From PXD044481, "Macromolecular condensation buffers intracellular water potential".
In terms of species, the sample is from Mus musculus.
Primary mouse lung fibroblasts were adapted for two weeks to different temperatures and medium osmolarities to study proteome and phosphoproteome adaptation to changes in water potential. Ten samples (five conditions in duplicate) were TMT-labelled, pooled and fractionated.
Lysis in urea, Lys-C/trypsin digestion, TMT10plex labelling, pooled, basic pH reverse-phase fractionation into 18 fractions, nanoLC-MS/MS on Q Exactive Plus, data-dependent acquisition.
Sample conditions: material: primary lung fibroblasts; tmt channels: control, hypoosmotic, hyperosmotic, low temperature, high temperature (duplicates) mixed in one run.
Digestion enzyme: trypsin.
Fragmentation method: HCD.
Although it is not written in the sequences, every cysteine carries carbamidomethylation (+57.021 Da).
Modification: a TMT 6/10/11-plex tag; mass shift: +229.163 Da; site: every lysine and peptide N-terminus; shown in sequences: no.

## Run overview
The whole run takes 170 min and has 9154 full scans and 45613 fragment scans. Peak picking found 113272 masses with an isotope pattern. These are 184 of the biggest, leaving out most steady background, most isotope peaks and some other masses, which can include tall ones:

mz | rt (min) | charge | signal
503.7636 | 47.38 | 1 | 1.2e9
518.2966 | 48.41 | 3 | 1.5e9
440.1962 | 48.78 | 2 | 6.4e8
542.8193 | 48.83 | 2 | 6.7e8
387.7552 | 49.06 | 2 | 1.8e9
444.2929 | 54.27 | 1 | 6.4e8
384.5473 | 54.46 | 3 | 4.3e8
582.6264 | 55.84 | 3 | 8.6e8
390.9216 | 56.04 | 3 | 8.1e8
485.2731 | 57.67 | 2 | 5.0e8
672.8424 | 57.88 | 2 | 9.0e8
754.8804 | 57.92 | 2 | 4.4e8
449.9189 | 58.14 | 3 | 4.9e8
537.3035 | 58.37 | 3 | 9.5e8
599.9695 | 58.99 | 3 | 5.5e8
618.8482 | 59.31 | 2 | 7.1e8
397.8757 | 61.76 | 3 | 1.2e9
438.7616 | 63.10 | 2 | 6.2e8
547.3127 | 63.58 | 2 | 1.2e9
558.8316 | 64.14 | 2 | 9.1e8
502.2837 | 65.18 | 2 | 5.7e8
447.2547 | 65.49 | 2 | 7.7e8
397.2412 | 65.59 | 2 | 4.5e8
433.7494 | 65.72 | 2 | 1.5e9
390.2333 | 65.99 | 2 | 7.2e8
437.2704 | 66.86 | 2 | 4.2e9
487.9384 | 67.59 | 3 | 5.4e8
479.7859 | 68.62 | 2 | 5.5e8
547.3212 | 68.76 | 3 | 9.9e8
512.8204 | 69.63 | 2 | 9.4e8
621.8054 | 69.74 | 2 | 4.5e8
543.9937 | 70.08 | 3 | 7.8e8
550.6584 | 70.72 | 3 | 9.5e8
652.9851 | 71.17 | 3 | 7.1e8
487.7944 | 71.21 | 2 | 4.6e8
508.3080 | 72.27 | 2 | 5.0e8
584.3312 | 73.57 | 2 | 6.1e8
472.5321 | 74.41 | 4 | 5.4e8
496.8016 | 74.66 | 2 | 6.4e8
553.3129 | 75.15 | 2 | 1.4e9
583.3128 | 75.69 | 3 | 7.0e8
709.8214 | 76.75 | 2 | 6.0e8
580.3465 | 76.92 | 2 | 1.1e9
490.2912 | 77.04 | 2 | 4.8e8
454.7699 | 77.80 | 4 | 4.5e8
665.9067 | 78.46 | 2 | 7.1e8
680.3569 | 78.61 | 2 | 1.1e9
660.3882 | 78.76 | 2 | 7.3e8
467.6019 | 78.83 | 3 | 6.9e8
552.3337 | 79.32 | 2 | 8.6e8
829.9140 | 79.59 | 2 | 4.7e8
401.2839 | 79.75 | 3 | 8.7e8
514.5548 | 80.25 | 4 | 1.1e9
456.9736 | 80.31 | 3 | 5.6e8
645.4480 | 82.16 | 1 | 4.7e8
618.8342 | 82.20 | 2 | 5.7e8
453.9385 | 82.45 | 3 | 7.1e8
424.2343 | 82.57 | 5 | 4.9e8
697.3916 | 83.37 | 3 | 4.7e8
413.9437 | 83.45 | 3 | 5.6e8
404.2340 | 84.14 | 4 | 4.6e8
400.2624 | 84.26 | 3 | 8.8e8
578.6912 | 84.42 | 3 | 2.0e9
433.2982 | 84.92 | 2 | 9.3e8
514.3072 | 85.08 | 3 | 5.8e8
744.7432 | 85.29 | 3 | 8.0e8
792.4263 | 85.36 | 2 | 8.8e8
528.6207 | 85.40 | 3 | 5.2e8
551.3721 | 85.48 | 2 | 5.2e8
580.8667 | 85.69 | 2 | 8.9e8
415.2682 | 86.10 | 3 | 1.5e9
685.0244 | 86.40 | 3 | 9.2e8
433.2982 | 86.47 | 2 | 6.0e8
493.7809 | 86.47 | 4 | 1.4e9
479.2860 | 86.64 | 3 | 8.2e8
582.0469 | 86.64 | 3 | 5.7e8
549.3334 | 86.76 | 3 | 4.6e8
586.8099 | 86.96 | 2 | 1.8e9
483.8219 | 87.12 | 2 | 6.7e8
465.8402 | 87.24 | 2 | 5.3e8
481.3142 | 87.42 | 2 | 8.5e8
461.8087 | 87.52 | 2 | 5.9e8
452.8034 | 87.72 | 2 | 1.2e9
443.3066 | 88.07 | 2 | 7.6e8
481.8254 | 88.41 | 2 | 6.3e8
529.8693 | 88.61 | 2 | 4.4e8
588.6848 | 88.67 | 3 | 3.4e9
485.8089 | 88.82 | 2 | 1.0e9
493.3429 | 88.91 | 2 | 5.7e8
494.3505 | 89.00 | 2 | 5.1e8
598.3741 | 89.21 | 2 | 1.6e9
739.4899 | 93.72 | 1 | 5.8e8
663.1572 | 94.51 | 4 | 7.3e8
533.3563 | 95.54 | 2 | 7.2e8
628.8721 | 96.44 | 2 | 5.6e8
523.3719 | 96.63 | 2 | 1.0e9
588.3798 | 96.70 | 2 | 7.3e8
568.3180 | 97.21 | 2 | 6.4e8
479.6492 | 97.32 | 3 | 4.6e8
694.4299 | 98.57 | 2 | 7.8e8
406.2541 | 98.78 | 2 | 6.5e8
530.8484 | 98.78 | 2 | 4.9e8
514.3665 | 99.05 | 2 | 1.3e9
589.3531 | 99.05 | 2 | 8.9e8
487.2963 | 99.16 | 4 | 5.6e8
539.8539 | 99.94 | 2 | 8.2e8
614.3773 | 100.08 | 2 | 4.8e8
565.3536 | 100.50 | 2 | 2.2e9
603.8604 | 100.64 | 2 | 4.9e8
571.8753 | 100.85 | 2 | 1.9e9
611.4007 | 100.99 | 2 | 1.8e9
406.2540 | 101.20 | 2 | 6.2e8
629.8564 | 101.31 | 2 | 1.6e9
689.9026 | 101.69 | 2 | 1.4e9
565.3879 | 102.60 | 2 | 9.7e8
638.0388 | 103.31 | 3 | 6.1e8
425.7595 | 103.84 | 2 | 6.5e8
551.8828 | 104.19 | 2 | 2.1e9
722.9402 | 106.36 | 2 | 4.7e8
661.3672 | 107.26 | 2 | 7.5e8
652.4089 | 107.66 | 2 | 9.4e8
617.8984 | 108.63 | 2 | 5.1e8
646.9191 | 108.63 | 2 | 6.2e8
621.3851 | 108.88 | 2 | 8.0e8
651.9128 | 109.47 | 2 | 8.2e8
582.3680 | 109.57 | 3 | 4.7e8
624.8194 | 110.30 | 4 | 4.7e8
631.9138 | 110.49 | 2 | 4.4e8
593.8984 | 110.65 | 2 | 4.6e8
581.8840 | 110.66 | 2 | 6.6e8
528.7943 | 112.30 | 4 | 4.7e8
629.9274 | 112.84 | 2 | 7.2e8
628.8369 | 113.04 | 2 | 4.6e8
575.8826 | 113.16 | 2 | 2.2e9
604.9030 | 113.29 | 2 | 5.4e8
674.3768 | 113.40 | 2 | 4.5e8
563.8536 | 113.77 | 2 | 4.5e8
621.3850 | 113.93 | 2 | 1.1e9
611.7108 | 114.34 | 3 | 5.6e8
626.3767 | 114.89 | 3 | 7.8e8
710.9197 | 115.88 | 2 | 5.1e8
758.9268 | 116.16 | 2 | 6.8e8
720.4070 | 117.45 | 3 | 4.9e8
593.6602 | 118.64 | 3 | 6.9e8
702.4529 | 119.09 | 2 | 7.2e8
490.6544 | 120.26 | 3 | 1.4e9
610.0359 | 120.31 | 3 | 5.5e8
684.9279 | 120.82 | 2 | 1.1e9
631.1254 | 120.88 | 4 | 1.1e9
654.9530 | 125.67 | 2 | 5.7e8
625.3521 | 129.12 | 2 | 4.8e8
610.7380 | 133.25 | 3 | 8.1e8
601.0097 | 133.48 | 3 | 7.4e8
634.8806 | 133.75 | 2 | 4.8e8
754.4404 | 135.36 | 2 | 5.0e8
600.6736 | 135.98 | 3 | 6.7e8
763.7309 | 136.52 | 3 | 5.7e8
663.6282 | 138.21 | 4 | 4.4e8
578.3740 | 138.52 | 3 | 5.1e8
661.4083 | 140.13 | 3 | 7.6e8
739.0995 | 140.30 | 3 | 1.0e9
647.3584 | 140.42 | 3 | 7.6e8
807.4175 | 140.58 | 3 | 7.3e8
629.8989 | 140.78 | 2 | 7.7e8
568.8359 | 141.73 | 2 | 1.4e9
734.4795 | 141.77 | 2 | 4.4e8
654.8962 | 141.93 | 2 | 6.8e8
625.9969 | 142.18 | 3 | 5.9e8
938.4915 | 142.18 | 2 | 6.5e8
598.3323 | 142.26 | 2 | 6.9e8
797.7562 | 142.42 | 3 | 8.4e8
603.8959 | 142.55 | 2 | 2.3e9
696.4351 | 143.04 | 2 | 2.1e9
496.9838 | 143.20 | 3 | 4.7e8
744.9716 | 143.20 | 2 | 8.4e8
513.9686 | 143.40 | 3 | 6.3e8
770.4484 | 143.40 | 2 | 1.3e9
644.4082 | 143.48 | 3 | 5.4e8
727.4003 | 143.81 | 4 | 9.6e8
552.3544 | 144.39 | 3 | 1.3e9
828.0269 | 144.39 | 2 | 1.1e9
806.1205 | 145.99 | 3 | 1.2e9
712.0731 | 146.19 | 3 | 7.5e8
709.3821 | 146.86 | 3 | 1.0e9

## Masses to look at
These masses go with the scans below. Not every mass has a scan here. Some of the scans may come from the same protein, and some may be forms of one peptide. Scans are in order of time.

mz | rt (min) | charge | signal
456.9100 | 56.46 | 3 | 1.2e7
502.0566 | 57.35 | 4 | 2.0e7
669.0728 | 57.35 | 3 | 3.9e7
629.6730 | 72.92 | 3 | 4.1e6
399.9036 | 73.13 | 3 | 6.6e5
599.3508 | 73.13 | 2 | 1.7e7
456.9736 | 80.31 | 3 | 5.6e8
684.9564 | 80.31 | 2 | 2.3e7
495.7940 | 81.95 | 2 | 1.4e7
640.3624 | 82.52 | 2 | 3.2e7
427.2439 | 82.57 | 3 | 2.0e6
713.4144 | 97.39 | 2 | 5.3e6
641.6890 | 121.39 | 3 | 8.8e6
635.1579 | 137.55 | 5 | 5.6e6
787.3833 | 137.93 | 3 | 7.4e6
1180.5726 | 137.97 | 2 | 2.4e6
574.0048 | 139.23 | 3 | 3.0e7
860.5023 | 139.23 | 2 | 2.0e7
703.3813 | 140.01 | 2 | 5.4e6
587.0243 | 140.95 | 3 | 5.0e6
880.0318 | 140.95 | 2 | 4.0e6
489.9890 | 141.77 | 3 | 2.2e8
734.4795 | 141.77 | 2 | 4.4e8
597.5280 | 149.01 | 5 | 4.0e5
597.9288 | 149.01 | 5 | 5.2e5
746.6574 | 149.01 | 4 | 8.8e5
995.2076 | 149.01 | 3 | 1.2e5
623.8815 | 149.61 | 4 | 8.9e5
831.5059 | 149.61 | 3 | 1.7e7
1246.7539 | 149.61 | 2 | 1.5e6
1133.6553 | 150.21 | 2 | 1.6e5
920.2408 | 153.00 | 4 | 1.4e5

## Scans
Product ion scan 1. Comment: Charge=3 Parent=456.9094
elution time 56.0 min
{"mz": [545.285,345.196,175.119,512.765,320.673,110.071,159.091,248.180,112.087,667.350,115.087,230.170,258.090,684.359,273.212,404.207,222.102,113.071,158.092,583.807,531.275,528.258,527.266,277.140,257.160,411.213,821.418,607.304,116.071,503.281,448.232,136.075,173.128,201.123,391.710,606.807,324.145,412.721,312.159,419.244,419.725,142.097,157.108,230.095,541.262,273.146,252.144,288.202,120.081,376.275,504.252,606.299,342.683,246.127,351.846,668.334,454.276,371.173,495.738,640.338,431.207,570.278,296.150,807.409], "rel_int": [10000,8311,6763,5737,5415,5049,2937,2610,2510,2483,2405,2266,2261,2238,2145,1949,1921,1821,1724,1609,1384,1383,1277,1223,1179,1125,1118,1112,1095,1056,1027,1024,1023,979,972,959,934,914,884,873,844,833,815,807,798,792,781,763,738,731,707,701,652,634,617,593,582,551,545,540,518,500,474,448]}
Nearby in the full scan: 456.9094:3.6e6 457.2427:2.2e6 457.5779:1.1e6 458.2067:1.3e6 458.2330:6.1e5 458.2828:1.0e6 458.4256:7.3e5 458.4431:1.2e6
Interpretation: DWHRPCLR (near certain, 99%)
Source protein: Cysteine-rich protein 2 (Crip2, Q9DCT8)
Peak annotations:
- 175.119: y1 +R
- 288.202: y2 +L
- 448.232: y3 +C
- 545.285: y4 +P
- 273.146: y4 2+
- 419.725: y6 2+ +HR
- 512.765: y7 2+ +W
- 345.196: b1 +D
- 531.275: b2 +W
- 668.334: b3 +H
- 412.721: b4 2+ +R
- 541.262: b6 2+ +PC
- 157.108: y1-H2O
- 158.092: y1-NH3
- 431.207: y3-NH3
- 528.258: y4-NH3
- 684.359: y5-NH3
- 342.683: y5-NH3 2+
- 821.418: y6-NH3
- 411.213: y6-NH3 2+
- 504.252: y7-NH3 2+
- 807.409: b4-NH3
- 404.207: b4-NH3 2+
- 503.281: a2
- 640.338: a3
- 230.095: internal PC-CO
- 258.090: internal PC
- 296.150: internal WH-CO
- 324.145: internal WH
- 371.173: internal PCL
- 110.071: immonium H
- 112.087: immonium R-NH3
- 159.091: immonium W
- 230.170: cleaved tag

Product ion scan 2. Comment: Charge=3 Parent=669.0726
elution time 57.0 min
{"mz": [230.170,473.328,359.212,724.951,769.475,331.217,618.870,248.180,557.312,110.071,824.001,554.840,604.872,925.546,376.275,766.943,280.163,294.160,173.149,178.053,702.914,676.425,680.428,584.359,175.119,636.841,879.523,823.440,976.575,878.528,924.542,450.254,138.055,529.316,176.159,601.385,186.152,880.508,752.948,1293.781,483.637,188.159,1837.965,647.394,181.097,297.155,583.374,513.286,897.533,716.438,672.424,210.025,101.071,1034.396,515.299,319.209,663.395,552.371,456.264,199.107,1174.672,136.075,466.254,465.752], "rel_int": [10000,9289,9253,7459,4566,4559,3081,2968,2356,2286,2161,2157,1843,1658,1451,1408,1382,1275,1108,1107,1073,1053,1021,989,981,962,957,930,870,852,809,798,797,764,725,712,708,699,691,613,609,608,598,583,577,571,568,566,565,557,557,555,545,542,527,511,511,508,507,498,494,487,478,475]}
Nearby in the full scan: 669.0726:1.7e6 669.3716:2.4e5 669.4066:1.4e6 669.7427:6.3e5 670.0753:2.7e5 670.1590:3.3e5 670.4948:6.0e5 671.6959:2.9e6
Interpretation: EPTPPKQPAQPK (near certain, 99%)
Source protein: Prosaposin (Psap, Q61207)
Peak annotations:
- 376.275: y1 +K
- 473.328: y2 +P
- 601.385: y3 +Q
- 672.424: y4 +A
- 769.475: y5 +P
- 897.533: y6 +Q
- 676.425: y8 2+ +PK
- 724.951: y9 2+ +P
- 483.637: y9 3+
- 824.001: y11 2+ +PT
- 359.212: b1 +E
- 456.264: b2 +P
- 557.312: b3 +T
- 554.840: b6 2+ +PPK
- 618.870: b7 2+ +Q
- 702.914: b9 2+ +PA
- 766.943: b10 2+ +Q
- 583.374: y3-H2O
- 584.359: y3-NH3
- 880.508: y6-NH3
- 716.438: y9-NH3 2+
- 331.217: a1
- 529.316: a3
- 663.395: precursor-NH3 3+
- 181.097: internal PT-H2O
- 199.107: internal PT
- 297.155: internal QPA
- 552.371: internal PPK
- 680.428: internal PPKQ
- 878.528: internal PTPPKQ
- 879.523: internal PKQPAQ
- 101.071: immonium Q
- 230.170: cleaved tag

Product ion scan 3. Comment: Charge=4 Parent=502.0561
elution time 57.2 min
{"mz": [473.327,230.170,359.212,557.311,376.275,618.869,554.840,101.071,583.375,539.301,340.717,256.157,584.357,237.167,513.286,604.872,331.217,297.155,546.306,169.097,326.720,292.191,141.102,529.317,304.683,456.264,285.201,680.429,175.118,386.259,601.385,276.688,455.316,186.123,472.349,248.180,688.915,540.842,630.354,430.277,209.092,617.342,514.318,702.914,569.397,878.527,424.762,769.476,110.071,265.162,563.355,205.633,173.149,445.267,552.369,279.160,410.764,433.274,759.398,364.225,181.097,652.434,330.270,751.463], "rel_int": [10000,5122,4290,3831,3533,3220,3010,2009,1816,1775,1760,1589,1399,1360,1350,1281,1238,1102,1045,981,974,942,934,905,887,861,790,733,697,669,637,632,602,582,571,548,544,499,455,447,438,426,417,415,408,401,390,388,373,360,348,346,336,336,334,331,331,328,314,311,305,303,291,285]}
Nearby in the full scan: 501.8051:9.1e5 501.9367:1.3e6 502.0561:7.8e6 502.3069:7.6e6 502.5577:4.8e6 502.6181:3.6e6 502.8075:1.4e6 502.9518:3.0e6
The same neutral mass as scan 2, in a different charge state and at about the same time. Recurring here: that scan's b3, b6 2+, b7 2+, b9 2+, y1, y2, y3 and y5.
Interpretation: EPTPPKQPAQPK (near certain, 99%)
Source protein: Prosaposin (Psap, Q61207)
Peak annotations:
- 376.275: y1 +K
- 473.327: y2 +P
- 237.167: y2 2+
- 601.385: y3 +Q
- 769.476: y5 +PA
- 359.212: b1 +E
- 456.264: b2 +P
- 557.311: b3 +T
- 554.840: b6 2+ +PPK
- 618.869: b7 2+ +Q
- 702.914: b9 2+ +PA
- 455.316: y2-H2O
- 583.375: y3-H2O
- 584.357: y3-NH3
- 539.301: b3-H2O
- 331.217: a1
- 529.317: a3
- 141.102: internal PA-CO
- 169.097: internal PA
- 297.155: internal QPA
- 552.369: internal PPK
- 680.429: internal PPKQ
- 751.463: internal PKQPA
- 878.527: internal PTPPKQ
- 101.071: immonium Q
- 230.170: cleaved tag

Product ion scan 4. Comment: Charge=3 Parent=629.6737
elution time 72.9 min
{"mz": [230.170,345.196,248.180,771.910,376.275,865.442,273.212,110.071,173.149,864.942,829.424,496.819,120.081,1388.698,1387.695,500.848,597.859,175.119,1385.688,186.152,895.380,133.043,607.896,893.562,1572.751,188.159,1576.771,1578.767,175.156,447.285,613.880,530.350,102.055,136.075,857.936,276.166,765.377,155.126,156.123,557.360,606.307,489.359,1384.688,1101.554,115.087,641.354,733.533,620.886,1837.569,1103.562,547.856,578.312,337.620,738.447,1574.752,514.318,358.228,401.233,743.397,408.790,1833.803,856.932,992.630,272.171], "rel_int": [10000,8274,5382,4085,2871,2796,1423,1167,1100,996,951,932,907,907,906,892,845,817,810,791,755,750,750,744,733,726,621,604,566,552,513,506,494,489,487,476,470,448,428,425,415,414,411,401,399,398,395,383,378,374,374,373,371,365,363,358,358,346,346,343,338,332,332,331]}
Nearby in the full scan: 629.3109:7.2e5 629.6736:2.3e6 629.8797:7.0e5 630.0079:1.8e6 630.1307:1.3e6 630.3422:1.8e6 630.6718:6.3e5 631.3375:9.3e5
Interpretation: N[+0.9840]GGFCEVCKK (near certain, 99%)
Source protein: Prosaposin (Psap, Q61207)
Peak annotations:
- 376.275: y1 +K
- 733.533: y2 +K
- 893.562: y3 +C
- 447.285: y3 2+
- 992.630: y4 +V
- 496.819: y4 2+
- 641.354: y6 2+ +CE
- 743.397: y8 2+ +GF
- 771.910: y9 2+ +G
- 345.196: b1 +N[+0.9840]
- 606.307: b4 +GGF
- 895.380: b6 +CE
- 578.312: a4
- 102.055: immonium E
- 120.081: immonium F
- 133.043: immonium C(cam)
- 230.170: cleaved tag

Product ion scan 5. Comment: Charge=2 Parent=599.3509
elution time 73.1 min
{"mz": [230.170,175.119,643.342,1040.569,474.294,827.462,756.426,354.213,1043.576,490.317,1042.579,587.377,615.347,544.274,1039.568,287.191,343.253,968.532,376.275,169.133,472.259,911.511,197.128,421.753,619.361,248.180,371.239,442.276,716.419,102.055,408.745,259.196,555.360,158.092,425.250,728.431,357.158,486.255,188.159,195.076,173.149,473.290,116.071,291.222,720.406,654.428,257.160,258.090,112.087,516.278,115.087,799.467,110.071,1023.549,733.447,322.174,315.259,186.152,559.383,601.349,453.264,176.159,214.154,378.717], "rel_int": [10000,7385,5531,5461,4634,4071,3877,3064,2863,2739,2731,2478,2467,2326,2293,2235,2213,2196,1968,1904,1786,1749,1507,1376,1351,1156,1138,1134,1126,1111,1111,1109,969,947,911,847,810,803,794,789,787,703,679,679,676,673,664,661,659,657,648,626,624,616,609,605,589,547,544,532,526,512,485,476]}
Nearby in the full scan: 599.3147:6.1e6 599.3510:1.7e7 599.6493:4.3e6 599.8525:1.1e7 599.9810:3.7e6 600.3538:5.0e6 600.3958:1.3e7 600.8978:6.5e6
Interpretation: GPCVIAPVR (near certain, 99%)
Source protein: Torsin-4A (Tor4a, Q8BH02)
Peak annotations:
- 175.119: y1 +R
- 371.239: y3 +PV
- 442.276: y4 +A
- 555.360: y5 +I
- 654.428: y6 +V
- 911.511: y8 +PC
- 287.191: b1 +G
- 544.274: b3 +PC
- 643.342: b4 +V
- 756.426: b5 +I
- 827.462: b6 +A
- 158.092: y1-NH3
- 257.160: y2-NH3
- 354.213: y3-NH3
- 425.250: y4-NH3
- 259.196: a1
- 516.278: a3
- 615.347: a4
- 728.431: a5
- 799.467: a6
- 357.158: internal PCV
- 112.087: immonium R-NH3
- 230.170: cleaved tag

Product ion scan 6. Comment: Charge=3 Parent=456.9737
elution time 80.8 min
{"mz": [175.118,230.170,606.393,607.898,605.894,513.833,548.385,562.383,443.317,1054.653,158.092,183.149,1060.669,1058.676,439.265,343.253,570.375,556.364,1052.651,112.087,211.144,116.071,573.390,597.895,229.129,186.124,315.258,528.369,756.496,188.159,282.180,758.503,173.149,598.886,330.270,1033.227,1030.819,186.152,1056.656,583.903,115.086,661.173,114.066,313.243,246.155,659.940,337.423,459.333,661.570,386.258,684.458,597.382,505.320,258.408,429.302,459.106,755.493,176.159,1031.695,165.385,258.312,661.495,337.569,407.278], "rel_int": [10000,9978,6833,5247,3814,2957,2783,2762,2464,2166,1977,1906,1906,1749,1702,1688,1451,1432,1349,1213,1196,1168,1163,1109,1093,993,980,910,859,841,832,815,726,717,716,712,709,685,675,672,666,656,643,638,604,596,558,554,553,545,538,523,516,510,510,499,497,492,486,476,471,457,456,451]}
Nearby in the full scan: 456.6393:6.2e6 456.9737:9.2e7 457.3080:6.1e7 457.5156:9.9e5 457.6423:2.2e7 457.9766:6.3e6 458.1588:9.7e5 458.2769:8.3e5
Interpretation: LNVKPLAR (very likely, 95%)
Source protein: Acetyl-CoA acetyltransferase, mitochondrial (Acat1, Q8QZT1)
Peak annotations:
- 175.118: y1 +R
- 246.155: y2 +A
- 407.278: y5 2+ +KPL
- 513.833: y7 2+ +NV
- 343.253: b1 +L
- 556.364: b3 +NV
- 562.383: b6 2+ +KPL
- 597.895: b7 2+ +A
- 158.092: y1-NH3
- 229.129: y2-NH3
- 439.265: y4-NH3
- 505.320: y7-NH3 2+
- 315.258: a1
- 429.302: a2
- 528.369: a3
- 282.180: internal PLA
- 112.087: immonium R-NH3
- 230.170: cleaved tag

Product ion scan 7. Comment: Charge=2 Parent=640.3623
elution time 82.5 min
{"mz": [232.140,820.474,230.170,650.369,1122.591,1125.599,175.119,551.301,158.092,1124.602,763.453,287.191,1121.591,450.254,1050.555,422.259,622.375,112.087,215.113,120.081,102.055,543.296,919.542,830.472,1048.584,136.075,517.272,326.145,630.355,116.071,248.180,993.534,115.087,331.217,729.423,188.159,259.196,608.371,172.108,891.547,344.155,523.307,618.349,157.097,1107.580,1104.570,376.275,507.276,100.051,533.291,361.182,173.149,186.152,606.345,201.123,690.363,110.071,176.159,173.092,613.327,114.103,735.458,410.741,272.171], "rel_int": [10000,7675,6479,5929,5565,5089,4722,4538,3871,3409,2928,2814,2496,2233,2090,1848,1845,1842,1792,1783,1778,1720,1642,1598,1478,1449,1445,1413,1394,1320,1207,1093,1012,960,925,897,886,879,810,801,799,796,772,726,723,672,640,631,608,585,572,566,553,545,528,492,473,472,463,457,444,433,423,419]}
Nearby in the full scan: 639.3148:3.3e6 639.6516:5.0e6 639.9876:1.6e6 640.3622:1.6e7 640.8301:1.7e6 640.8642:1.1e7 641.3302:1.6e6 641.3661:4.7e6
Interpretation: GYTVLGVEGR (near certain, 99%)
Source protein: Fatty acid synthase (Fasn, P19096)
Peak annotations:
- 175.119: y1 +R
- 232.140: y2 +G
- 361.182: y3 +E
- 517.272: y5 +GV
- 630.355: y6 +L
- 729.423: y7 +V
- 830.472: y8 +T
- 993.534: y9 +Y
- 287.191: b1 +G
- 450.254: b2 +Y
- 551.301: b3 +T
- 650.369: b4 +V
- 763.453: b5 +L
- 820.474: b6 +G
- 919.542: b7 +V
- 1048.584: b8 +E
- 158.092: y1-NH3
- 215.113: y2-NH3
- 344.155: y3-NH3
- 613.327: y6-NH3
- 533.291: b3-H2O
- 259.196: a1
- 422.259: a2
- 523.307: a3
- 622.375: a4
- 735.458: a5
- 891.547: a7
- 157.097: internal GV
- 201.123: internal TV
- 102.055: immonium E
- 112.087: immonium R-NH3
- 136.075: immonium Y
- 230.170: cleaved tag

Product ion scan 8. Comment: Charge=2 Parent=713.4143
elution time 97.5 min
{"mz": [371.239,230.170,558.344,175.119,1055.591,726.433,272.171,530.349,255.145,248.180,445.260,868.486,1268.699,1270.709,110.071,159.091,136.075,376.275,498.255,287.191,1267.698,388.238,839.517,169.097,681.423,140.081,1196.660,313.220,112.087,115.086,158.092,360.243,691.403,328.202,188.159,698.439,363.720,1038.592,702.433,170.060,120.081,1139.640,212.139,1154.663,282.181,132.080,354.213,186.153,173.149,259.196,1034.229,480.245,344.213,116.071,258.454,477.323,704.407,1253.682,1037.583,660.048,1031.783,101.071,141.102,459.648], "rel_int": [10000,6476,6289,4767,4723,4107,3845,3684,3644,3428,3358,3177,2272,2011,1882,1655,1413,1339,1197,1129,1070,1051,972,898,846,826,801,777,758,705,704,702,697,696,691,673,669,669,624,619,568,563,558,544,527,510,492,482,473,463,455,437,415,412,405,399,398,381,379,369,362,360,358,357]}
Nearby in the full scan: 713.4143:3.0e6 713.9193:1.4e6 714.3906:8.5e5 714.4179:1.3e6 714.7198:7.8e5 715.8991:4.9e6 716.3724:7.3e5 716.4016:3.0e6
Interpretation: GTGLPAITDVPR (near certain, 99%)
Source protein: Runt-related transcription factor 2 (Runx2, Q08775)
Peak annotations:
- 175.119: y1 +R
- 272.171: y2 +P
- 371.239: y3 +V
- 868.486: y8
- 1038.592: y10 +GL
- 1139.640: y11 +T
- 287.191: b1 +G
- 388.238: b2 +T
- 445.260: b3 +G
- 558.344: b4 +L
- 726.433: b6 +PA
- 839.517: b7 +I
- 1055.591: b9 +TD
- 1154.663: b10 +V
- 158.092: y1-NH3
- 255.145: y2-NH3
- 354.213: y3-NH3
- 1037.583: b9-H2O
- 259.196: a1
- 360.243: a2
- 530.349: a4
- 698.439: a6
- 704.407: precursor-H2O 2+
- 141.102: internal PA-CO
- 169.097: internal PA
- 282.181: internal LPA
- 498.255: internal PAITD
- 112.087: immonium R-NH3
- 230.170: cleaved tag

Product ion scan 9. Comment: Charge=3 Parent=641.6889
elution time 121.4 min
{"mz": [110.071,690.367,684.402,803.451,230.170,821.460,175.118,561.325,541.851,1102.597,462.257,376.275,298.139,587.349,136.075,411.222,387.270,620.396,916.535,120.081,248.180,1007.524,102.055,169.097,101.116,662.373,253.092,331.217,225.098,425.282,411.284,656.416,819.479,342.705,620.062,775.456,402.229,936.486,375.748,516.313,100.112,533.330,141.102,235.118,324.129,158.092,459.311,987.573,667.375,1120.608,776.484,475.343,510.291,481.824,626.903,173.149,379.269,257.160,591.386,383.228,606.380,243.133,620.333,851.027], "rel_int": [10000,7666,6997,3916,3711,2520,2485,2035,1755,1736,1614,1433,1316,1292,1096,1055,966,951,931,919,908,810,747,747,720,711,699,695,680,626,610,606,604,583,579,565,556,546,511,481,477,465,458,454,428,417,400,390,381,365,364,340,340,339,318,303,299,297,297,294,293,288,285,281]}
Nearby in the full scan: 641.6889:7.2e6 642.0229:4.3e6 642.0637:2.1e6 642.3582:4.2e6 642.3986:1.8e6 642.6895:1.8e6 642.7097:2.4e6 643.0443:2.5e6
Interpretation: TMVEIIADHPAELVR (near certain, 99%)
Source protein: Runt-related transcription factor 2 (Runx2, Q08775)
Peak annotations:
- 175.118: y1 +R
- 387.270: y3 +LV
- 516.313: y4 +E
- 587.349: y5 +A
- 684.402: y6 +P
- 342.705: y6 2+
- 821.460: y7 +H
- 936.486: y8 +D
- 1007.524: y9 +A
- 1120.608: y10 +I
- 331.217: b1 +T
- 462.257: b2 +M
- 561.325: b3 +V
- 690.367: b4 +E
- 803.451: b5 +I
- 916.535: b6 +I
- 987.573: b7 +A
- 1102.597: b8 +D
- 620.333: b9 2+ +H
- 158.092: y1-NH3
- 257.160: y2-NH3
- 667.375: y6-NH3
- 402.229: y7-H2O 2+
- 533.330: a3
- 662.373: a4
- 775.456: a5
- 141.102: internal PA-CO
- 169.097: internal PA
- 225.098: internal DH-CO
- 235.118: internal HP
- 243.133: internal EI
- 253.092: internal DH
- 298.139: internal PAE
- 324.129: internal ADH
- 411.222: internal PAEL
- 510.291: internal PAELV
- 102.055: immonium E
- 110.071: immonium H
- 230.170: cleaved tag

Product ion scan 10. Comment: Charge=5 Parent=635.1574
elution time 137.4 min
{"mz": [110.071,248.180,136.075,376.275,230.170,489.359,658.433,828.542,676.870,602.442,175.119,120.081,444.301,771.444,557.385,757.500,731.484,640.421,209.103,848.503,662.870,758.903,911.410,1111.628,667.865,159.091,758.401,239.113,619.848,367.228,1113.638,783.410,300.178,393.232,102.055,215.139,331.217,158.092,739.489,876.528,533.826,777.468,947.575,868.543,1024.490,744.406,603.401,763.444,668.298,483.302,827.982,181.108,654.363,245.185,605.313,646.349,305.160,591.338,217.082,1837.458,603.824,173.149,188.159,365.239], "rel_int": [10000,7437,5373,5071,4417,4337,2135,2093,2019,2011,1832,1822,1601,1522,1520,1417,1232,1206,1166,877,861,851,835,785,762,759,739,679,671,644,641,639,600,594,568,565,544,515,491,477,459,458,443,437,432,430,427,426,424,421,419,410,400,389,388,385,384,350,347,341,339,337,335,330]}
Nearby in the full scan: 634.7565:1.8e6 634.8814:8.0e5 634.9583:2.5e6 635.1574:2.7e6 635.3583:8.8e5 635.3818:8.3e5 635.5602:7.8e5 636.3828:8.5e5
Interpretation: no peptide assigned

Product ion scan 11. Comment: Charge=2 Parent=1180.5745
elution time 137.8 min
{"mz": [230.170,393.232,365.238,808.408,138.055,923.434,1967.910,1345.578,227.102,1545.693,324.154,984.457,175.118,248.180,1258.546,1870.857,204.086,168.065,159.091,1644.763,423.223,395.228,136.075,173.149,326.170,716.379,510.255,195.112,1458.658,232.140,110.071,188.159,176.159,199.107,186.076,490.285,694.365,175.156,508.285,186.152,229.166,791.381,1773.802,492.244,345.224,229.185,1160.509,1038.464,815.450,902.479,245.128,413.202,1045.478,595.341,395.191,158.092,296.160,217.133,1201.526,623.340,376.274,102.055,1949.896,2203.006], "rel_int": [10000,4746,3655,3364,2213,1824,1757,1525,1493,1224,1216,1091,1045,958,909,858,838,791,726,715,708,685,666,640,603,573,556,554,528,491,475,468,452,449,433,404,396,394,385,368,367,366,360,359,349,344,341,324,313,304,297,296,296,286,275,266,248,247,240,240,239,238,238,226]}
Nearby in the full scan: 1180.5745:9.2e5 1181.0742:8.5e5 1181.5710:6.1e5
Interpretation: YPPEVSISGYDDNWYLGR (near certain, 99%)
Source protein: Nectin-2 (Nectin2, P32507)
Peak annotations:
- 175.118: y1 +R
- 232.140: y2 +G
- 345.224: y3 +L
- 508.285: y4 +Y
- 694.365: y5 +W
- 808.408: y6 +N
- 923.434: y7 +D
- 1038.464: y8 +D
- 1201.526: y9 +Y
- 1258.546: y10 +G
- 1345.578: y11 +S
- 1458.658: y12 +I
- 1545.693: y13 +S
- 1644.763: y14 +V
- 1773.802: y15 +E
- 1870.857: y16 +P
- 1967.910: y17 +P
- 984.457: y17 2+
- 393.232: b1 +Y
- 490.285: b2 +P
- 716.379: b4 +PE
- 815.450: b5 +V
- 902.479: b6 +S
- 158.092: y1-NH3
- 791.381: y6-NH3
- 1949.896: y17-H2O
- 365.238: a1
- 195.112: internal PP
- 199.107: internal PE-CO
- 227.102: internal PE
- 324.154: internal PPE
- 326.170: internal PEV
- 413.202: internal PEVS
- 423.223: internal PPEV
- 510.255: internal PPEVS
- 623.340: internal PPEVSI
- 102.055: immonium E
- 136.075: immonium Y
- 159.091: immonium W
- 230.170: cleaved tag

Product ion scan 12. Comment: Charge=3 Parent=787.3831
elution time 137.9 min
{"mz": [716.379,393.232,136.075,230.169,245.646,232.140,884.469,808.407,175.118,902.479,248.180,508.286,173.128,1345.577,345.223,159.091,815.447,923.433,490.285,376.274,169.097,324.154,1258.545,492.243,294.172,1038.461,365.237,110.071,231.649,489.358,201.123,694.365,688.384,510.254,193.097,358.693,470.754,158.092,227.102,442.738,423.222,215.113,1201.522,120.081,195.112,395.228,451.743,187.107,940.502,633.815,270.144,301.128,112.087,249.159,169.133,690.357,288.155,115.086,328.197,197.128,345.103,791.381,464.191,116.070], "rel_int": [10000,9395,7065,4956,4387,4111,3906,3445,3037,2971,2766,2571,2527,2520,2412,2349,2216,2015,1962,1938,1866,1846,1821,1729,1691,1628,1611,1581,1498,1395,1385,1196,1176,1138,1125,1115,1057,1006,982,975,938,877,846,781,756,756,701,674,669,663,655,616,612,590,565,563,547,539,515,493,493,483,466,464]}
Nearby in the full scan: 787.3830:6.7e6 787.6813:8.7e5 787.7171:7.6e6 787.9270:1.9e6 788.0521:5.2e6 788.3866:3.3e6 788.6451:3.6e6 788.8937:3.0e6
The same neutral mass as scan 11, at another charge and at about the same time. The peaks in common include that scan's y4, y5, y6, y7, y8, y9, y10 and y11.
Interpretation: YPPEVSISGYDDNWYLGR (near certain, 99%)
Source protein: Nectin-2 (Nectin2, P32507)
Peak annotations:
- 175.118: y1 +R
- 232.140: y2 +G
- 345.223: y3 +L
- 508.286: y4 +Y
- 694.365: y5 +W
- 808.407: y6 +N
- 923.433: y7 +D
- 1038.461: y8 +D
- 1201.522: y9 +Y
- 1258.545: y10 +G
- 1345.577: y11 +S
- 393.232: b1 +Y
- 490.285: b2 +P
- 716.379: b4 +PE
- 815.447: b5 +V
- 902.479: b6 +S
- 158.092: y1-NH3
- 215.113: y2-NH3
- 328.197: y3-NH3
- 791.381: y6-NH3
- 884.469: b6-H2O
- 365.237: a1
- 688.384: a4
- 169.097: internal VS-H2O
- 173.128: internal SI-CO
- 187.107: internal VS
- 195.112: internal PP
- 201.123: internal SI
- 227.102: internal PE
- 270.144: internal SIS-H2O
- 288.155: internal SIS
- 301.128: internal NW
- 324.154: internal PPE
- 345.103: internal DDN
- 423.222: internal PPEV
- 464.191: internal NWY
- 510.254: internal PPEVS
- 112.087: immonium R-NH3
- 136.075: immonium Y
- 159.091: immonium W
- 230.169: cleaved tag

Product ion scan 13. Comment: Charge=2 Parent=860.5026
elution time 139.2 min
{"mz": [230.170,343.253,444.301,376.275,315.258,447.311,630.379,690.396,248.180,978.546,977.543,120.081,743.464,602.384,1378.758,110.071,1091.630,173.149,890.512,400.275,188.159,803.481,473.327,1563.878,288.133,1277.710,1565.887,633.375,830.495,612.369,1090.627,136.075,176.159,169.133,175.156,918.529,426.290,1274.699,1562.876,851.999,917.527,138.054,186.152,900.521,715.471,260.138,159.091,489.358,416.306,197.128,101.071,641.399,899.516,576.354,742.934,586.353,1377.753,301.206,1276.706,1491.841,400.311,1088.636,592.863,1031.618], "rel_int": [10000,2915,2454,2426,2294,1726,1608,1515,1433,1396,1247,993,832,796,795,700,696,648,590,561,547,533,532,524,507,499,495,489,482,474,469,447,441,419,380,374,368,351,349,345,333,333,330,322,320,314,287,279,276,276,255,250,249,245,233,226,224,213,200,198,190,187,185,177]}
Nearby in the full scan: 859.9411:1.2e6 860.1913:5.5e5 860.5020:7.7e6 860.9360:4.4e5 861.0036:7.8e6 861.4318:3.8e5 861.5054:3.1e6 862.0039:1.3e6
Interpretation: ITWISSLGGEAK (near certain, 99%)
Source protein: Nectin-2 (Nectin2, P32507)
Peak annotations:
- 376.275: y1 +K
- 447.311: y2 +A
- 576.354: y3 +E
- 633.375: y4 +G
- 690.396: y5 +G
- 803.481: y6 +L
- 890.512: y7 +S
- 977.543: y8 +S
- 1090.627: y9 +I
- 1276.706: y10 +W
- 1377.753: y11 +T
- 343.253: b1 +I
- 444.301: b2 +T
- 630.379: b3 +W
- 743.464: b4 +I
- 830.495: b5 +S
- 917.527: b6 +S
- 426.290: b2-H2O
- 612.369: b3-H2O
- 899.516: b6-H2O
- 315.258: a1
- 416.306: a2
- 602.384: a3
- 715.471: a4
- 260.138: internal TW-CO
- 288.133: internal TW
- 159.091: immonium W
- 230.170: cleaved tag
- 918.529: b6 iso1
- 978.546: y8 iso1

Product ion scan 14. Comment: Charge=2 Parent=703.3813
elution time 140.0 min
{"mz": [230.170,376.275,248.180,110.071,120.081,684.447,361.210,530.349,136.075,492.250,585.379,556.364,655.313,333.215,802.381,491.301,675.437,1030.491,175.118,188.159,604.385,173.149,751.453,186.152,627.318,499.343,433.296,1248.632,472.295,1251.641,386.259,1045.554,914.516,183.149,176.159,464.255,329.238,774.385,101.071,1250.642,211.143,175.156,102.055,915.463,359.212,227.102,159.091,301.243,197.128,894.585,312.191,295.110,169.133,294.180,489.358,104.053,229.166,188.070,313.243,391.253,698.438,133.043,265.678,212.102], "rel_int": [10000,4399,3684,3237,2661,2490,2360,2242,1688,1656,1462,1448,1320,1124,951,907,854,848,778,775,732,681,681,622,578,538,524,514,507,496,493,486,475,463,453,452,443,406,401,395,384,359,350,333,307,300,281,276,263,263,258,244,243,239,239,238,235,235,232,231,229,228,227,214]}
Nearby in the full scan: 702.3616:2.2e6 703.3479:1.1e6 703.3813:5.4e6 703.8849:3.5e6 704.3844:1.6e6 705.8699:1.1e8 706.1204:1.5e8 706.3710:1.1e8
Interpretation: MMYFLDK (near certain, 99%)
Source protein: N-alpha-acetyltransferase 16, NatA auxiliary subunit (Naa16, Q9DBB4)
Peak annotations:
- 376.275: y1 +K
- 491.301: y2 +D
- 604.385: y3 +L
- 751.453: y4 +F
- 914.516: y5 +Y
- 1045.554: y6 +M
- 361.210: b1 +M
- 492.250: b2 +M
- 655.313: b3 +Y
- 802.381: b4 +F
- 915.463: b5 +L
- 1030.491: b6 +D
- 333.215: a1
- 464.255: a2
- 627.318: a3
- 774.385: a4
- 104.053: immonium M
- 120.081: immonium F
- 136.075: immonium Y
- 230.170: cleaved tag

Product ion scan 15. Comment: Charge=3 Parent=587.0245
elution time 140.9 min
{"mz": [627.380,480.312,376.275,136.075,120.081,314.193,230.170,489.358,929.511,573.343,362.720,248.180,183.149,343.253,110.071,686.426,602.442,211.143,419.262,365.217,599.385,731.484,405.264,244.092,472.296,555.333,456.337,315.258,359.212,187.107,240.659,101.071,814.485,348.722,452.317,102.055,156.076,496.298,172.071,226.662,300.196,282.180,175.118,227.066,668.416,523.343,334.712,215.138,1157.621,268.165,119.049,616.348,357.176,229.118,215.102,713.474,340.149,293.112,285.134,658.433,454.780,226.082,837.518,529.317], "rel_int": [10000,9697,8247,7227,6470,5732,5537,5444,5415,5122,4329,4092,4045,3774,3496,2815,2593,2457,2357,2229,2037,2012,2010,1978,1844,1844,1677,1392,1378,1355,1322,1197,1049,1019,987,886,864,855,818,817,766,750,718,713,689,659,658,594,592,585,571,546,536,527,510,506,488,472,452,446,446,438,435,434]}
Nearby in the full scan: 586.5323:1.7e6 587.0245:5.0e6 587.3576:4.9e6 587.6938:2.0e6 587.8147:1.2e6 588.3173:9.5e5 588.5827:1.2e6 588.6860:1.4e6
Interpretation: ELTLQDVELLK (near certain, 99%)
Source protein: E3 ubiquitin-protein ligase TRIM32 (Trim32, Q8CH72)
Peak annotations:
- 376.275: y1 +K
- 489.358: y2 +L
- 602.442: y3 +L
- 731.484: y4 +E
- 359.212: b1 +E
- 472.296: b2 +L
- 573.343: b3 +T
- 686.426: b4 +L
- 814.485: b5 +Q
- 929.511: b6 +D
- 1157.621: b8 +VE
- 713.474: y4-H2O
- 555.333: b3-H2O
- 668.416: b4-H2O
- 658.433: a4
- 357.176: internal LQD
- 101.071: immonium Q
- 102.055: immonium E
- 230.170: cleaved tag

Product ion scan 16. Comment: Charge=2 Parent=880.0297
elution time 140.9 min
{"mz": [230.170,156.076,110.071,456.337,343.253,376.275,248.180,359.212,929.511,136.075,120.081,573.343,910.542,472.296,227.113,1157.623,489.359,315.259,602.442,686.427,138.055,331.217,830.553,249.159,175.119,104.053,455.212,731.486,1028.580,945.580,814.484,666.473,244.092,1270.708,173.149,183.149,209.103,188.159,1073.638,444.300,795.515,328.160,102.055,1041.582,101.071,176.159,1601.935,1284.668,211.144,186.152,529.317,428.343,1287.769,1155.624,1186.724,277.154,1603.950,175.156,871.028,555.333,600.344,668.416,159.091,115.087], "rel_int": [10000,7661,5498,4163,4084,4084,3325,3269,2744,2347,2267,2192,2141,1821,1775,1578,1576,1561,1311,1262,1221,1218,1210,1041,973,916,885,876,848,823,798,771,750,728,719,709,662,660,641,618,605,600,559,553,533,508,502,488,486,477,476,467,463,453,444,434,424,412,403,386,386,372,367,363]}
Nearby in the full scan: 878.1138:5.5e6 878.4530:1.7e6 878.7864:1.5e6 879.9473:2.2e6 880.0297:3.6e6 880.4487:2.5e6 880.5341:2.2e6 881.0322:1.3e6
Same neutral mass as scan 15, in a different charge state and at about the same time. Shared peaks include scan 15's b4, b5, b6, b8, y1, y2, y3 and y4.
Interpretation: ELTLQDVELLK (near certain, 99%)
Source protein: E3 ubiquitin-protein ligase TRIM32 (Trim32, Q8CH72)
Peak annotations:
- 376.275: y1 +K
- 489.359: y2 +L
- 602.442: y3 +L
- 731.486: y4 +E
- 830.553: y5 +V
- 945.580: y6 +D
- 1073.638: y7 +Q
- 1186.724: y8 +L
- 1287.769: y9 +T
- 359.212: b1 +E
- 472.296: b2 +L
- 573.343: b3 +T
- 686.427: b4 +L
- 814.484: b5 +Q
- 929.511: b6 +D
- 1028.580: b7 +V
- 1157.623: b8 +E
- 1270.708: b9 +L
- 555.333: b3-H2O
- 668.416: b4-H2O
- 331.217: a1
- 444.300: a2
- 871.028: precursor-H2O 2+
- 101.071: immonium Q
- 102.055: immonium E
- 230.170: cleaved tag

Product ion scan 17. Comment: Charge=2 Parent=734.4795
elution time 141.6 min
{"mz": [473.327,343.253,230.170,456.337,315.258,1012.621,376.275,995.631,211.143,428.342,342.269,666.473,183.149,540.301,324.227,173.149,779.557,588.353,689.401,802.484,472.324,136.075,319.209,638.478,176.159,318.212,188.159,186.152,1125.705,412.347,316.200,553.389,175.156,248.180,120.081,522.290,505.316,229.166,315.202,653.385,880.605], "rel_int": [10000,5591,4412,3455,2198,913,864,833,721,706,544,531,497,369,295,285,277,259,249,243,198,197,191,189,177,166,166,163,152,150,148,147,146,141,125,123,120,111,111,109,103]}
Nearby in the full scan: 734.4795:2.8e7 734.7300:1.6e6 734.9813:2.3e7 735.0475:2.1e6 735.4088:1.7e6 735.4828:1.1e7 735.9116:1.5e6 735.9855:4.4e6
Interpretation: IIPLLTDPK (near certain, 99%)
Source protein: Epoxide hydrolase 1 (Ephx1, Q9D379)
Peak annotations:
- 376.275: y1 +K
- 473.327: y2 +P
- 588.353: y3 +D
- 689.401: y4 +T
- 802.484: y5 +L
- 1012.621: y7 +PL
- 1125.705: y8 +I
- 343.253: b1 +I
- 456.337: b2 +I
- 553.389: b3 +P
- 666.473: b4 +L
- 779.557: b5 +L
- 880.605: b6 +T
- 995.631: b7 +D
- 315.258: a1
- 428.342: a2
- 638.478: a4
- 183.149: internal IP-CO
- 211.143: internal IP
- 324.227: internal IPL
- 540.301: internal PLLTD
- 230.170: cleaved tag

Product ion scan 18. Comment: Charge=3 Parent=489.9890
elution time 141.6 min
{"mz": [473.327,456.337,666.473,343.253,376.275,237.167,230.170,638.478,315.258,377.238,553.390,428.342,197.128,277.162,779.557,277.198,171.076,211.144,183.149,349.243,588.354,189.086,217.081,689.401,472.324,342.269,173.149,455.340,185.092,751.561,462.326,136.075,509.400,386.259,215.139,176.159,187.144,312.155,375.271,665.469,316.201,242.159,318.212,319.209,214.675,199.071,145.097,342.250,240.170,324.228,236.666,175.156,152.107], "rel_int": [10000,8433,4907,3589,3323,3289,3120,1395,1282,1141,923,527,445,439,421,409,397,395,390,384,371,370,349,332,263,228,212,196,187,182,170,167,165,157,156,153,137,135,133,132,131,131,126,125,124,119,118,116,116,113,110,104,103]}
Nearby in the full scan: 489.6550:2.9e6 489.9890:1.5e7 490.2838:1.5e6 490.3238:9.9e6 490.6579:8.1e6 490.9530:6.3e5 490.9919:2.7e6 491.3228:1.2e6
The same neutral mass as scan 17, in a different charge state and at about the same time. Recurring here: scan 17's b2, b3, b4, b5, y1, y2, y3 and y4.
Interpretation: IIPLLTDPK (near certain, 99%)
Source protein: Epoxide hydrolase 1 (Ephx1, Q9D379)
Peak annotations:
- 376.275: y1 +K
- 473.327: y2 +P
- 237.167: y2 2+
- 588.354: y3 +D
- 689.401: y4 +T
- 343.253: b1 +I
- 456.337: b2 +I
- 553.390: b3 +P
- 666.473: b4 +L
- 779.557: b5 +L
- 315.258: a1
- 428.342: a2
- 638.478: a4
- 751.561: a5
- 183.149: internal IP-CO
- 187.144: internal LT-CO
- 189.086: internal TD-CO
- 197.128: internal LT-H2O
- 199.071: internal TD-H2O
- 211.144: internal IP
- 215.139: internal LT
- 217.081: internal TD
- 324.228: internal IPL
- 230.170: cleaved tag

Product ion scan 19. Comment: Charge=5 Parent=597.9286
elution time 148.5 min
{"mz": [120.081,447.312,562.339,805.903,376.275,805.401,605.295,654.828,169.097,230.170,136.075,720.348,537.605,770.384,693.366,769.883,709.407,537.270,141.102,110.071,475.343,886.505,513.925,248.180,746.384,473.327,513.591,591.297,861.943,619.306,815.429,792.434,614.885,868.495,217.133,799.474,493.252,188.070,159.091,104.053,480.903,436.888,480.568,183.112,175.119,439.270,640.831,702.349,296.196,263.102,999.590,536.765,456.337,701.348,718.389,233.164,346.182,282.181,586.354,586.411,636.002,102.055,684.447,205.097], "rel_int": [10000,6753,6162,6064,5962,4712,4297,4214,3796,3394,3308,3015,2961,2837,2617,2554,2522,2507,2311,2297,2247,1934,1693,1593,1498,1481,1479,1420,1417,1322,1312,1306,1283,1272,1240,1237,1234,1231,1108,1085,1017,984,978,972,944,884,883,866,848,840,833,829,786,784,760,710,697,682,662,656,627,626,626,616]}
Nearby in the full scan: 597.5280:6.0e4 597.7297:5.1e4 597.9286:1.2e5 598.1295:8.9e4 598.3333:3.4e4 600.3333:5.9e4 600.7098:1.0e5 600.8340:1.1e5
Interpretation: GDLSGHFEHVMVALVTAPALFDAK with an M+2 precursor (very likely, 90%)
Source protein: Annexin A3 (Anxa3, O35639)
Peak annotations:
- 376.275: y1 +K
- 447.312: y2 +A
- 562.339: y3 +D
- 709.407: y4 +F
- 536.765: b8 2+
- 605.295: b9 2+ +H
- 654.828: b10 2+ +V
- 436.888: b10 3+
- 720.348: b11 2+ +M
- 480.568: b11 3+
- 769.883: b12 2+ +V
- 513.591: b12 3+
- 805.401: b13 2+ +A
- 537.270: b13 3+
- 861.943: b14 2+ +L
- 141.102: internal AP-CO
- 169.097: internal AP
- 263.102: internal FD
- 282.181: internal PAL
- 102.055: immonium E
- 104.053: immonium M
- 110.071: immonium H
- 120.081: immonium F
- 230.170: cleaved tag
- 480.903: b11 3+ iso1
- 513.925: b12 3+ iso1
- 537.605: b13 3+ iso1
- 770.384: b12 2+ iso1
- 805.903: b13 2+ iso1

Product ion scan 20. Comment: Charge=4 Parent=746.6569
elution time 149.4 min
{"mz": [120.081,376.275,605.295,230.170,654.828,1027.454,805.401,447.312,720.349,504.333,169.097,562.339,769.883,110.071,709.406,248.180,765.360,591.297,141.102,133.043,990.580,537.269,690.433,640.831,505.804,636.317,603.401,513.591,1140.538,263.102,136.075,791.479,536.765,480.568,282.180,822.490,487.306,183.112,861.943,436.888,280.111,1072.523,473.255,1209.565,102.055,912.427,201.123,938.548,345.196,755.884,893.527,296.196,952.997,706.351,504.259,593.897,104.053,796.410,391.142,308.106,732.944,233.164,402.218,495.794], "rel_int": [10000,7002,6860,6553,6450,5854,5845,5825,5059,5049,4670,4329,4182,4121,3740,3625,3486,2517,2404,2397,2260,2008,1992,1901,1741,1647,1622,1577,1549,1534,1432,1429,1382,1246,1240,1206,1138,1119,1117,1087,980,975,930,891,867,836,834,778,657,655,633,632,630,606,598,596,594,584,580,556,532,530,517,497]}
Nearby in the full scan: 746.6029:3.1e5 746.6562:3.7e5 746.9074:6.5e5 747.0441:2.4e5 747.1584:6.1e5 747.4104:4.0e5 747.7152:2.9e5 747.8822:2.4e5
Interpretation: GDLSGHFEHVMVALVTAPALFDAK (near certain, 99%)
Source protein: Annexin A3 (Anxa3, O35639)
Peak annotations:
- 376.275: y1 +K
- 447.312: y2 +A
- 562.339: y3 +D
- 709.406: y4 +F
- 822.490: y5 +L
- 893.527: y6 +A
- 990.580: y7 +P
- 495.794: y7 2+
- 402.218: b2 +GD
- 796.410: b6
- 1072.523: b8 +FE
- 536.765: b8 2+
- 605.295: b9 2+ +H
- 654.828: b10 2+ +V
- 436.888: b10 3+
- 720.349: b11 2+ +M
- 480.568: b11 3+
- 769.883: b12 2+ +V
- 513.591: b12 3+
- 805.401: b13 2+ +A
- 537.269: b13 3+
- 861.943: b14 2+ +L
- 952.997: b16-H2O 2+
- 487.306: a3
- 141.102: internal AP-CO
- 169.097: internal AP
- 183.112: internal LS-H2O
- 201.123: internal LS
- 263.102: internal FD
- 282.180: internal PAL
- 102.055: immonium E
- 104.053: immonium M
- 110.071: immonium H
- 120.081: immonium F
- 230.170: cleaved tag
Apparently also in the isolation window: DAGYEFDICFTSVQK, 3+, precursor 746.71. Ions: b3 473.255, y2 504.333, y3 603.401, b4 636.317, y4 690.433, b5 765.360, y5 791.479, b6 912.427, y6 938.548, b7 1027.454, b8 1140.538

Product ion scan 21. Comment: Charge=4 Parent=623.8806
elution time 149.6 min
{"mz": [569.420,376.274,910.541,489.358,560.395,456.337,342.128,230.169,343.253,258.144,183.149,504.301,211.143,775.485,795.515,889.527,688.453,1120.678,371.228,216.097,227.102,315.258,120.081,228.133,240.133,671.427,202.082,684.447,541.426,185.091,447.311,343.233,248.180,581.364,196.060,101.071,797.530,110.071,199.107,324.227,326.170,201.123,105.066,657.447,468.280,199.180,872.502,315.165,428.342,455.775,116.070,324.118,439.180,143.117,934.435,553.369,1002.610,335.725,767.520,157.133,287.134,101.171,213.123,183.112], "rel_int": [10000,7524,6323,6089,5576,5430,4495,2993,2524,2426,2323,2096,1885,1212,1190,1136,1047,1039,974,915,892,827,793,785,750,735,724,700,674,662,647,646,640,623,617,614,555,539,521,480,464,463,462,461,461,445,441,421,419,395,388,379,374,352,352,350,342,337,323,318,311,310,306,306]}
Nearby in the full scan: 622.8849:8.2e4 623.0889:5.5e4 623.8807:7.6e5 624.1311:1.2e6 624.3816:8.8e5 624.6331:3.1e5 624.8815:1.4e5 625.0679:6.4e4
Interpretation: LLLPEDPLISGLLNSQALK (near certain, 99%)
Source protein: Fatty acid synthase (Fasn, P19096)
Peak annotations:
- 376.274: y1 +K
- 489.358: y2 +L
- 560.395: y3 +A
- 688.453: y4 +Q
- 775.485: y5 +S
- 889.527: y6 +N
- 1002.610: y7 +L
- 343.253: b1 +L
- 456.337: b2 +L
- 569.420: b3 +L
- 795.515: b5 +PE
- 910.541: b6 +D
- 1120.678: b8 +PL
- 671.427: y4-NH3
- 872.502: y6-NH3
- 315.258: a1
- 428.342: a2
- 541.426: a3
- 767.520: a5
- 183.112: internal IS-H2O
- 183.149: internal LP-CO
- 199.107: internal PE-CO
- 201.123: internal IS
- 202.082: internal NS
- 211.143: internal LP
- 216.097: internal SQ
- 227.102: internal PE
- 228.133: internal LN
- 240.133: internal ISG-H2O
- 258.144: internal ISG
- 287.134: internal SQA
- 315.165: internal LNS
- 324.118: internal PED-H2O
- 324.227: internal LLP
- 326.170: internal DPL
- 342.128: internal PED
- 371.228: internal LISG
- 439.180: internal PEDP
- 468.280: internal PLISG
- 581.364: internal PLISGL
- 101.071: immonium Q
- 230.169: cleaved tag

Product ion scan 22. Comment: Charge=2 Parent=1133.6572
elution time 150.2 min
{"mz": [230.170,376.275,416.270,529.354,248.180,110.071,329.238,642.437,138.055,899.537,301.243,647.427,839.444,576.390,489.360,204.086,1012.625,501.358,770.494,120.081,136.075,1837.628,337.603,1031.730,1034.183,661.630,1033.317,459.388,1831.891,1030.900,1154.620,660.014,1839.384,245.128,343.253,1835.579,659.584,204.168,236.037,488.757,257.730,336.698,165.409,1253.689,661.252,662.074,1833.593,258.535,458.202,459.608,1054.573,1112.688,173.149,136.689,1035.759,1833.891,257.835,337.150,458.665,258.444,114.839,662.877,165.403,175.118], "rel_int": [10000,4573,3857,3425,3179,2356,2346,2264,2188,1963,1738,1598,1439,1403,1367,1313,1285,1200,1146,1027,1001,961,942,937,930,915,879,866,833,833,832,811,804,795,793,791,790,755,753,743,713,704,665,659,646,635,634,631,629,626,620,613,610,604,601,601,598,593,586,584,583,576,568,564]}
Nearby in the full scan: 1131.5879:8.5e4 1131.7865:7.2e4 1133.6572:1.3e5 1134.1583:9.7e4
Interpretation: VSIIQELVTNYEASLK with an M+1 precursor (near certain, 99%)
Source protein: N-alpha-acetyltransferase 16, NatA auxiliary subunit (Naa16, Q9DBB4)
Peak annotations:
- 376.275: y1 +K
- 489.360: y2 +L
- 576.390: y3 +S
- 647.427: y4 +A
- 1154.620: y8
- 1253.689: y9 +V
- 329.238: b1 +V
- 416.270: b2 +S
- 529.354: b3 +I
- 642.437: b4 +I
- 770.494: b5 +Q
- 899.537: b6 +E
- 1012.625: b7 +L
- 301.243: a1
- 501.358: a3
- 136.075: immonium Y
- 230.170: cleaved tag

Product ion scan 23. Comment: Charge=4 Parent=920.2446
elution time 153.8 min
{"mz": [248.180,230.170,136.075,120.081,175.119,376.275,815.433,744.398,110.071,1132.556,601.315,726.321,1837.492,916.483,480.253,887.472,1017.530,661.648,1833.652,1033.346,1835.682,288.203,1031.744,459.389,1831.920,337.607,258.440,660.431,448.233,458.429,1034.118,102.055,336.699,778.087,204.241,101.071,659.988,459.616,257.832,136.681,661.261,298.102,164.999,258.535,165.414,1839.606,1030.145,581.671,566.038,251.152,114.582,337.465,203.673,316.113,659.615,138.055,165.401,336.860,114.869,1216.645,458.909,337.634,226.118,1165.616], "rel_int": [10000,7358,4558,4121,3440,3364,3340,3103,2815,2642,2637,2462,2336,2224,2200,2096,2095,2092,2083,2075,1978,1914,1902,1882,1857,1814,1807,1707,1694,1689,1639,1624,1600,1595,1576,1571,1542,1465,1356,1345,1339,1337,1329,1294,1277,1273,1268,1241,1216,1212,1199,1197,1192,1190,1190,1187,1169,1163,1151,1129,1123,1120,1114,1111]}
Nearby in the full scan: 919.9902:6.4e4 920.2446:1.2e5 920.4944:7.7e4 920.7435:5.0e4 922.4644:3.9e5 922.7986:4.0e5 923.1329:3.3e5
Interpretation: none found

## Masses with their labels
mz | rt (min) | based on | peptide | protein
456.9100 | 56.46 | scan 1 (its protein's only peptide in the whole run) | DWHRPCLR | Crip2 (rests on one peptide)
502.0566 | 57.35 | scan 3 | EPTPPKQPAQPK | Psap
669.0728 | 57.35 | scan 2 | EPTPPKQPAQPK | Psap
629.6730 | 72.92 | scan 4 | N[+0.9840]GGFCEVCKK | Psap
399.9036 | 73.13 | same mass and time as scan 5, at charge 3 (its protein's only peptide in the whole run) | GPCVIAPVR | Tor4a (rests on one peptide)
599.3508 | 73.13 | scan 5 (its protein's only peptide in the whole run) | GPCVIAPVR | Tor4a (rests on one peptide)
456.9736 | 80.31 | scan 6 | LNVKPLAR | Acat1
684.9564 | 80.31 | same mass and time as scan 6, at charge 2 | LNVKPLAR | Acat1
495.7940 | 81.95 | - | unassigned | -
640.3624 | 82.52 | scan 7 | GYTVLGVEGR | Fasn
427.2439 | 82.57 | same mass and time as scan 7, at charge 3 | GYTVLGVEGR | Fasn
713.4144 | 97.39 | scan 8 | GTGLPAITDVPR | Runx2
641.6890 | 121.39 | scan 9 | TMVEIIADHPAELVR | Runx2
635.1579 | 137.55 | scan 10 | unassigned | -
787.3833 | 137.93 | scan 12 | YPPEVSISGYDDNWYLGR | Nectin2
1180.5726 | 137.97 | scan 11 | YPPEVSISGYDDNWYLGR | Nectin2
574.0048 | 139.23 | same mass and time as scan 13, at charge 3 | ITWISSLGGEAK | Nectin2
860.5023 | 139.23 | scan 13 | ITWISSLGGEAK | Nectin2
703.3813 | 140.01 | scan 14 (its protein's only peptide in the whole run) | MMYFLDK | Naa16 (rests on one peptide)
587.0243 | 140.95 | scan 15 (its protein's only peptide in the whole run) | ELTLQDVELLK | Trim32 (rests on one peptide)
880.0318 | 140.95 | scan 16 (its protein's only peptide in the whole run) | ELTLQDVELLK | Trim32 (rests on one peptide)
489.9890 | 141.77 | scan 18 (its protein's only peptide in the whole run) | IIPLLTDPK | Ephx1 (rests on one peptide)
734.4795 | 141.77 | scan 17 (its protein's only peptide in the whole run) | IIPLLTDPK | Ephx1 (rests on one peptide)
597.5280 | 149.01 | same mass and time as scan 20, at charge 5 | GDLSGHFEHVMVALVTAPALFDAK | Anxa3
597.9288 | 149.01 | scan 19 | GDLSGHFEHVMVALVTAPALFDAK with an M+2 precursor | Anxa3
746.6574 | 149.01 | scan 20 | GDLSGHFEHVMVALVTAPALFDAK | Anxa3
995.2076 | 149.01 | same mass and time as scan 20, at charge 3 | GDLSGHFEHVMVALVTAPALFDAK | Anxa3
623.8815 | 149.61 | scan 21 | LLLPEDPLISGLLNSQALK | Fasn
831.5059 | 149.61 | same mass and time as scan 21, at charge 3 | LLLPEDPLISGLLNSQALK | Fasn
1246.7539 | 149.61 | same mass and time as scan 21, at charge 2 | LLLPEDPLISGLLNSQALK | Fasn
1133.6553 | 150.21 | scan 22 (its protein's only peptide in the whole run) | VSIIQELVTNYEASLK with an M+1 precursor | Naa16 (rests on one peptide)
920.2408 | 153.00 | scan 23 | unassigned | -

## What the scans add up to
- Scans 2, 3 and 4: 2 peptides of Prosaposin (Psap, Q61207). These scans cover residues 414-425 and 438-447 of its 557 residues.
- Scans 7 and 21: 2 peptides of Fatty acid synthase (Fasn, P19096). These scans cover residues 469-478 and 1202-1220 of its 2504 residues.
- Scans 8 and 9: 2 peptides of Runt-related transcription factor 2 (Runx2, Q08775). These scans cover residues 187-201 and 412-423 of its 607 residues.
- Scans 11, 12 and 13: 2 peptides of Nectin-2 (Nectin2, P32507). These scans cover residues 185-196 and 250-267 of its 530 residues.
- Scans 14 and 22: 2 peptides of N-alpha-acetyltransferase 16, NatA auxiliary subunit (Naa16, Q9DBB4). These scans cover residues 339-354 and 770-776 of its 864 residues.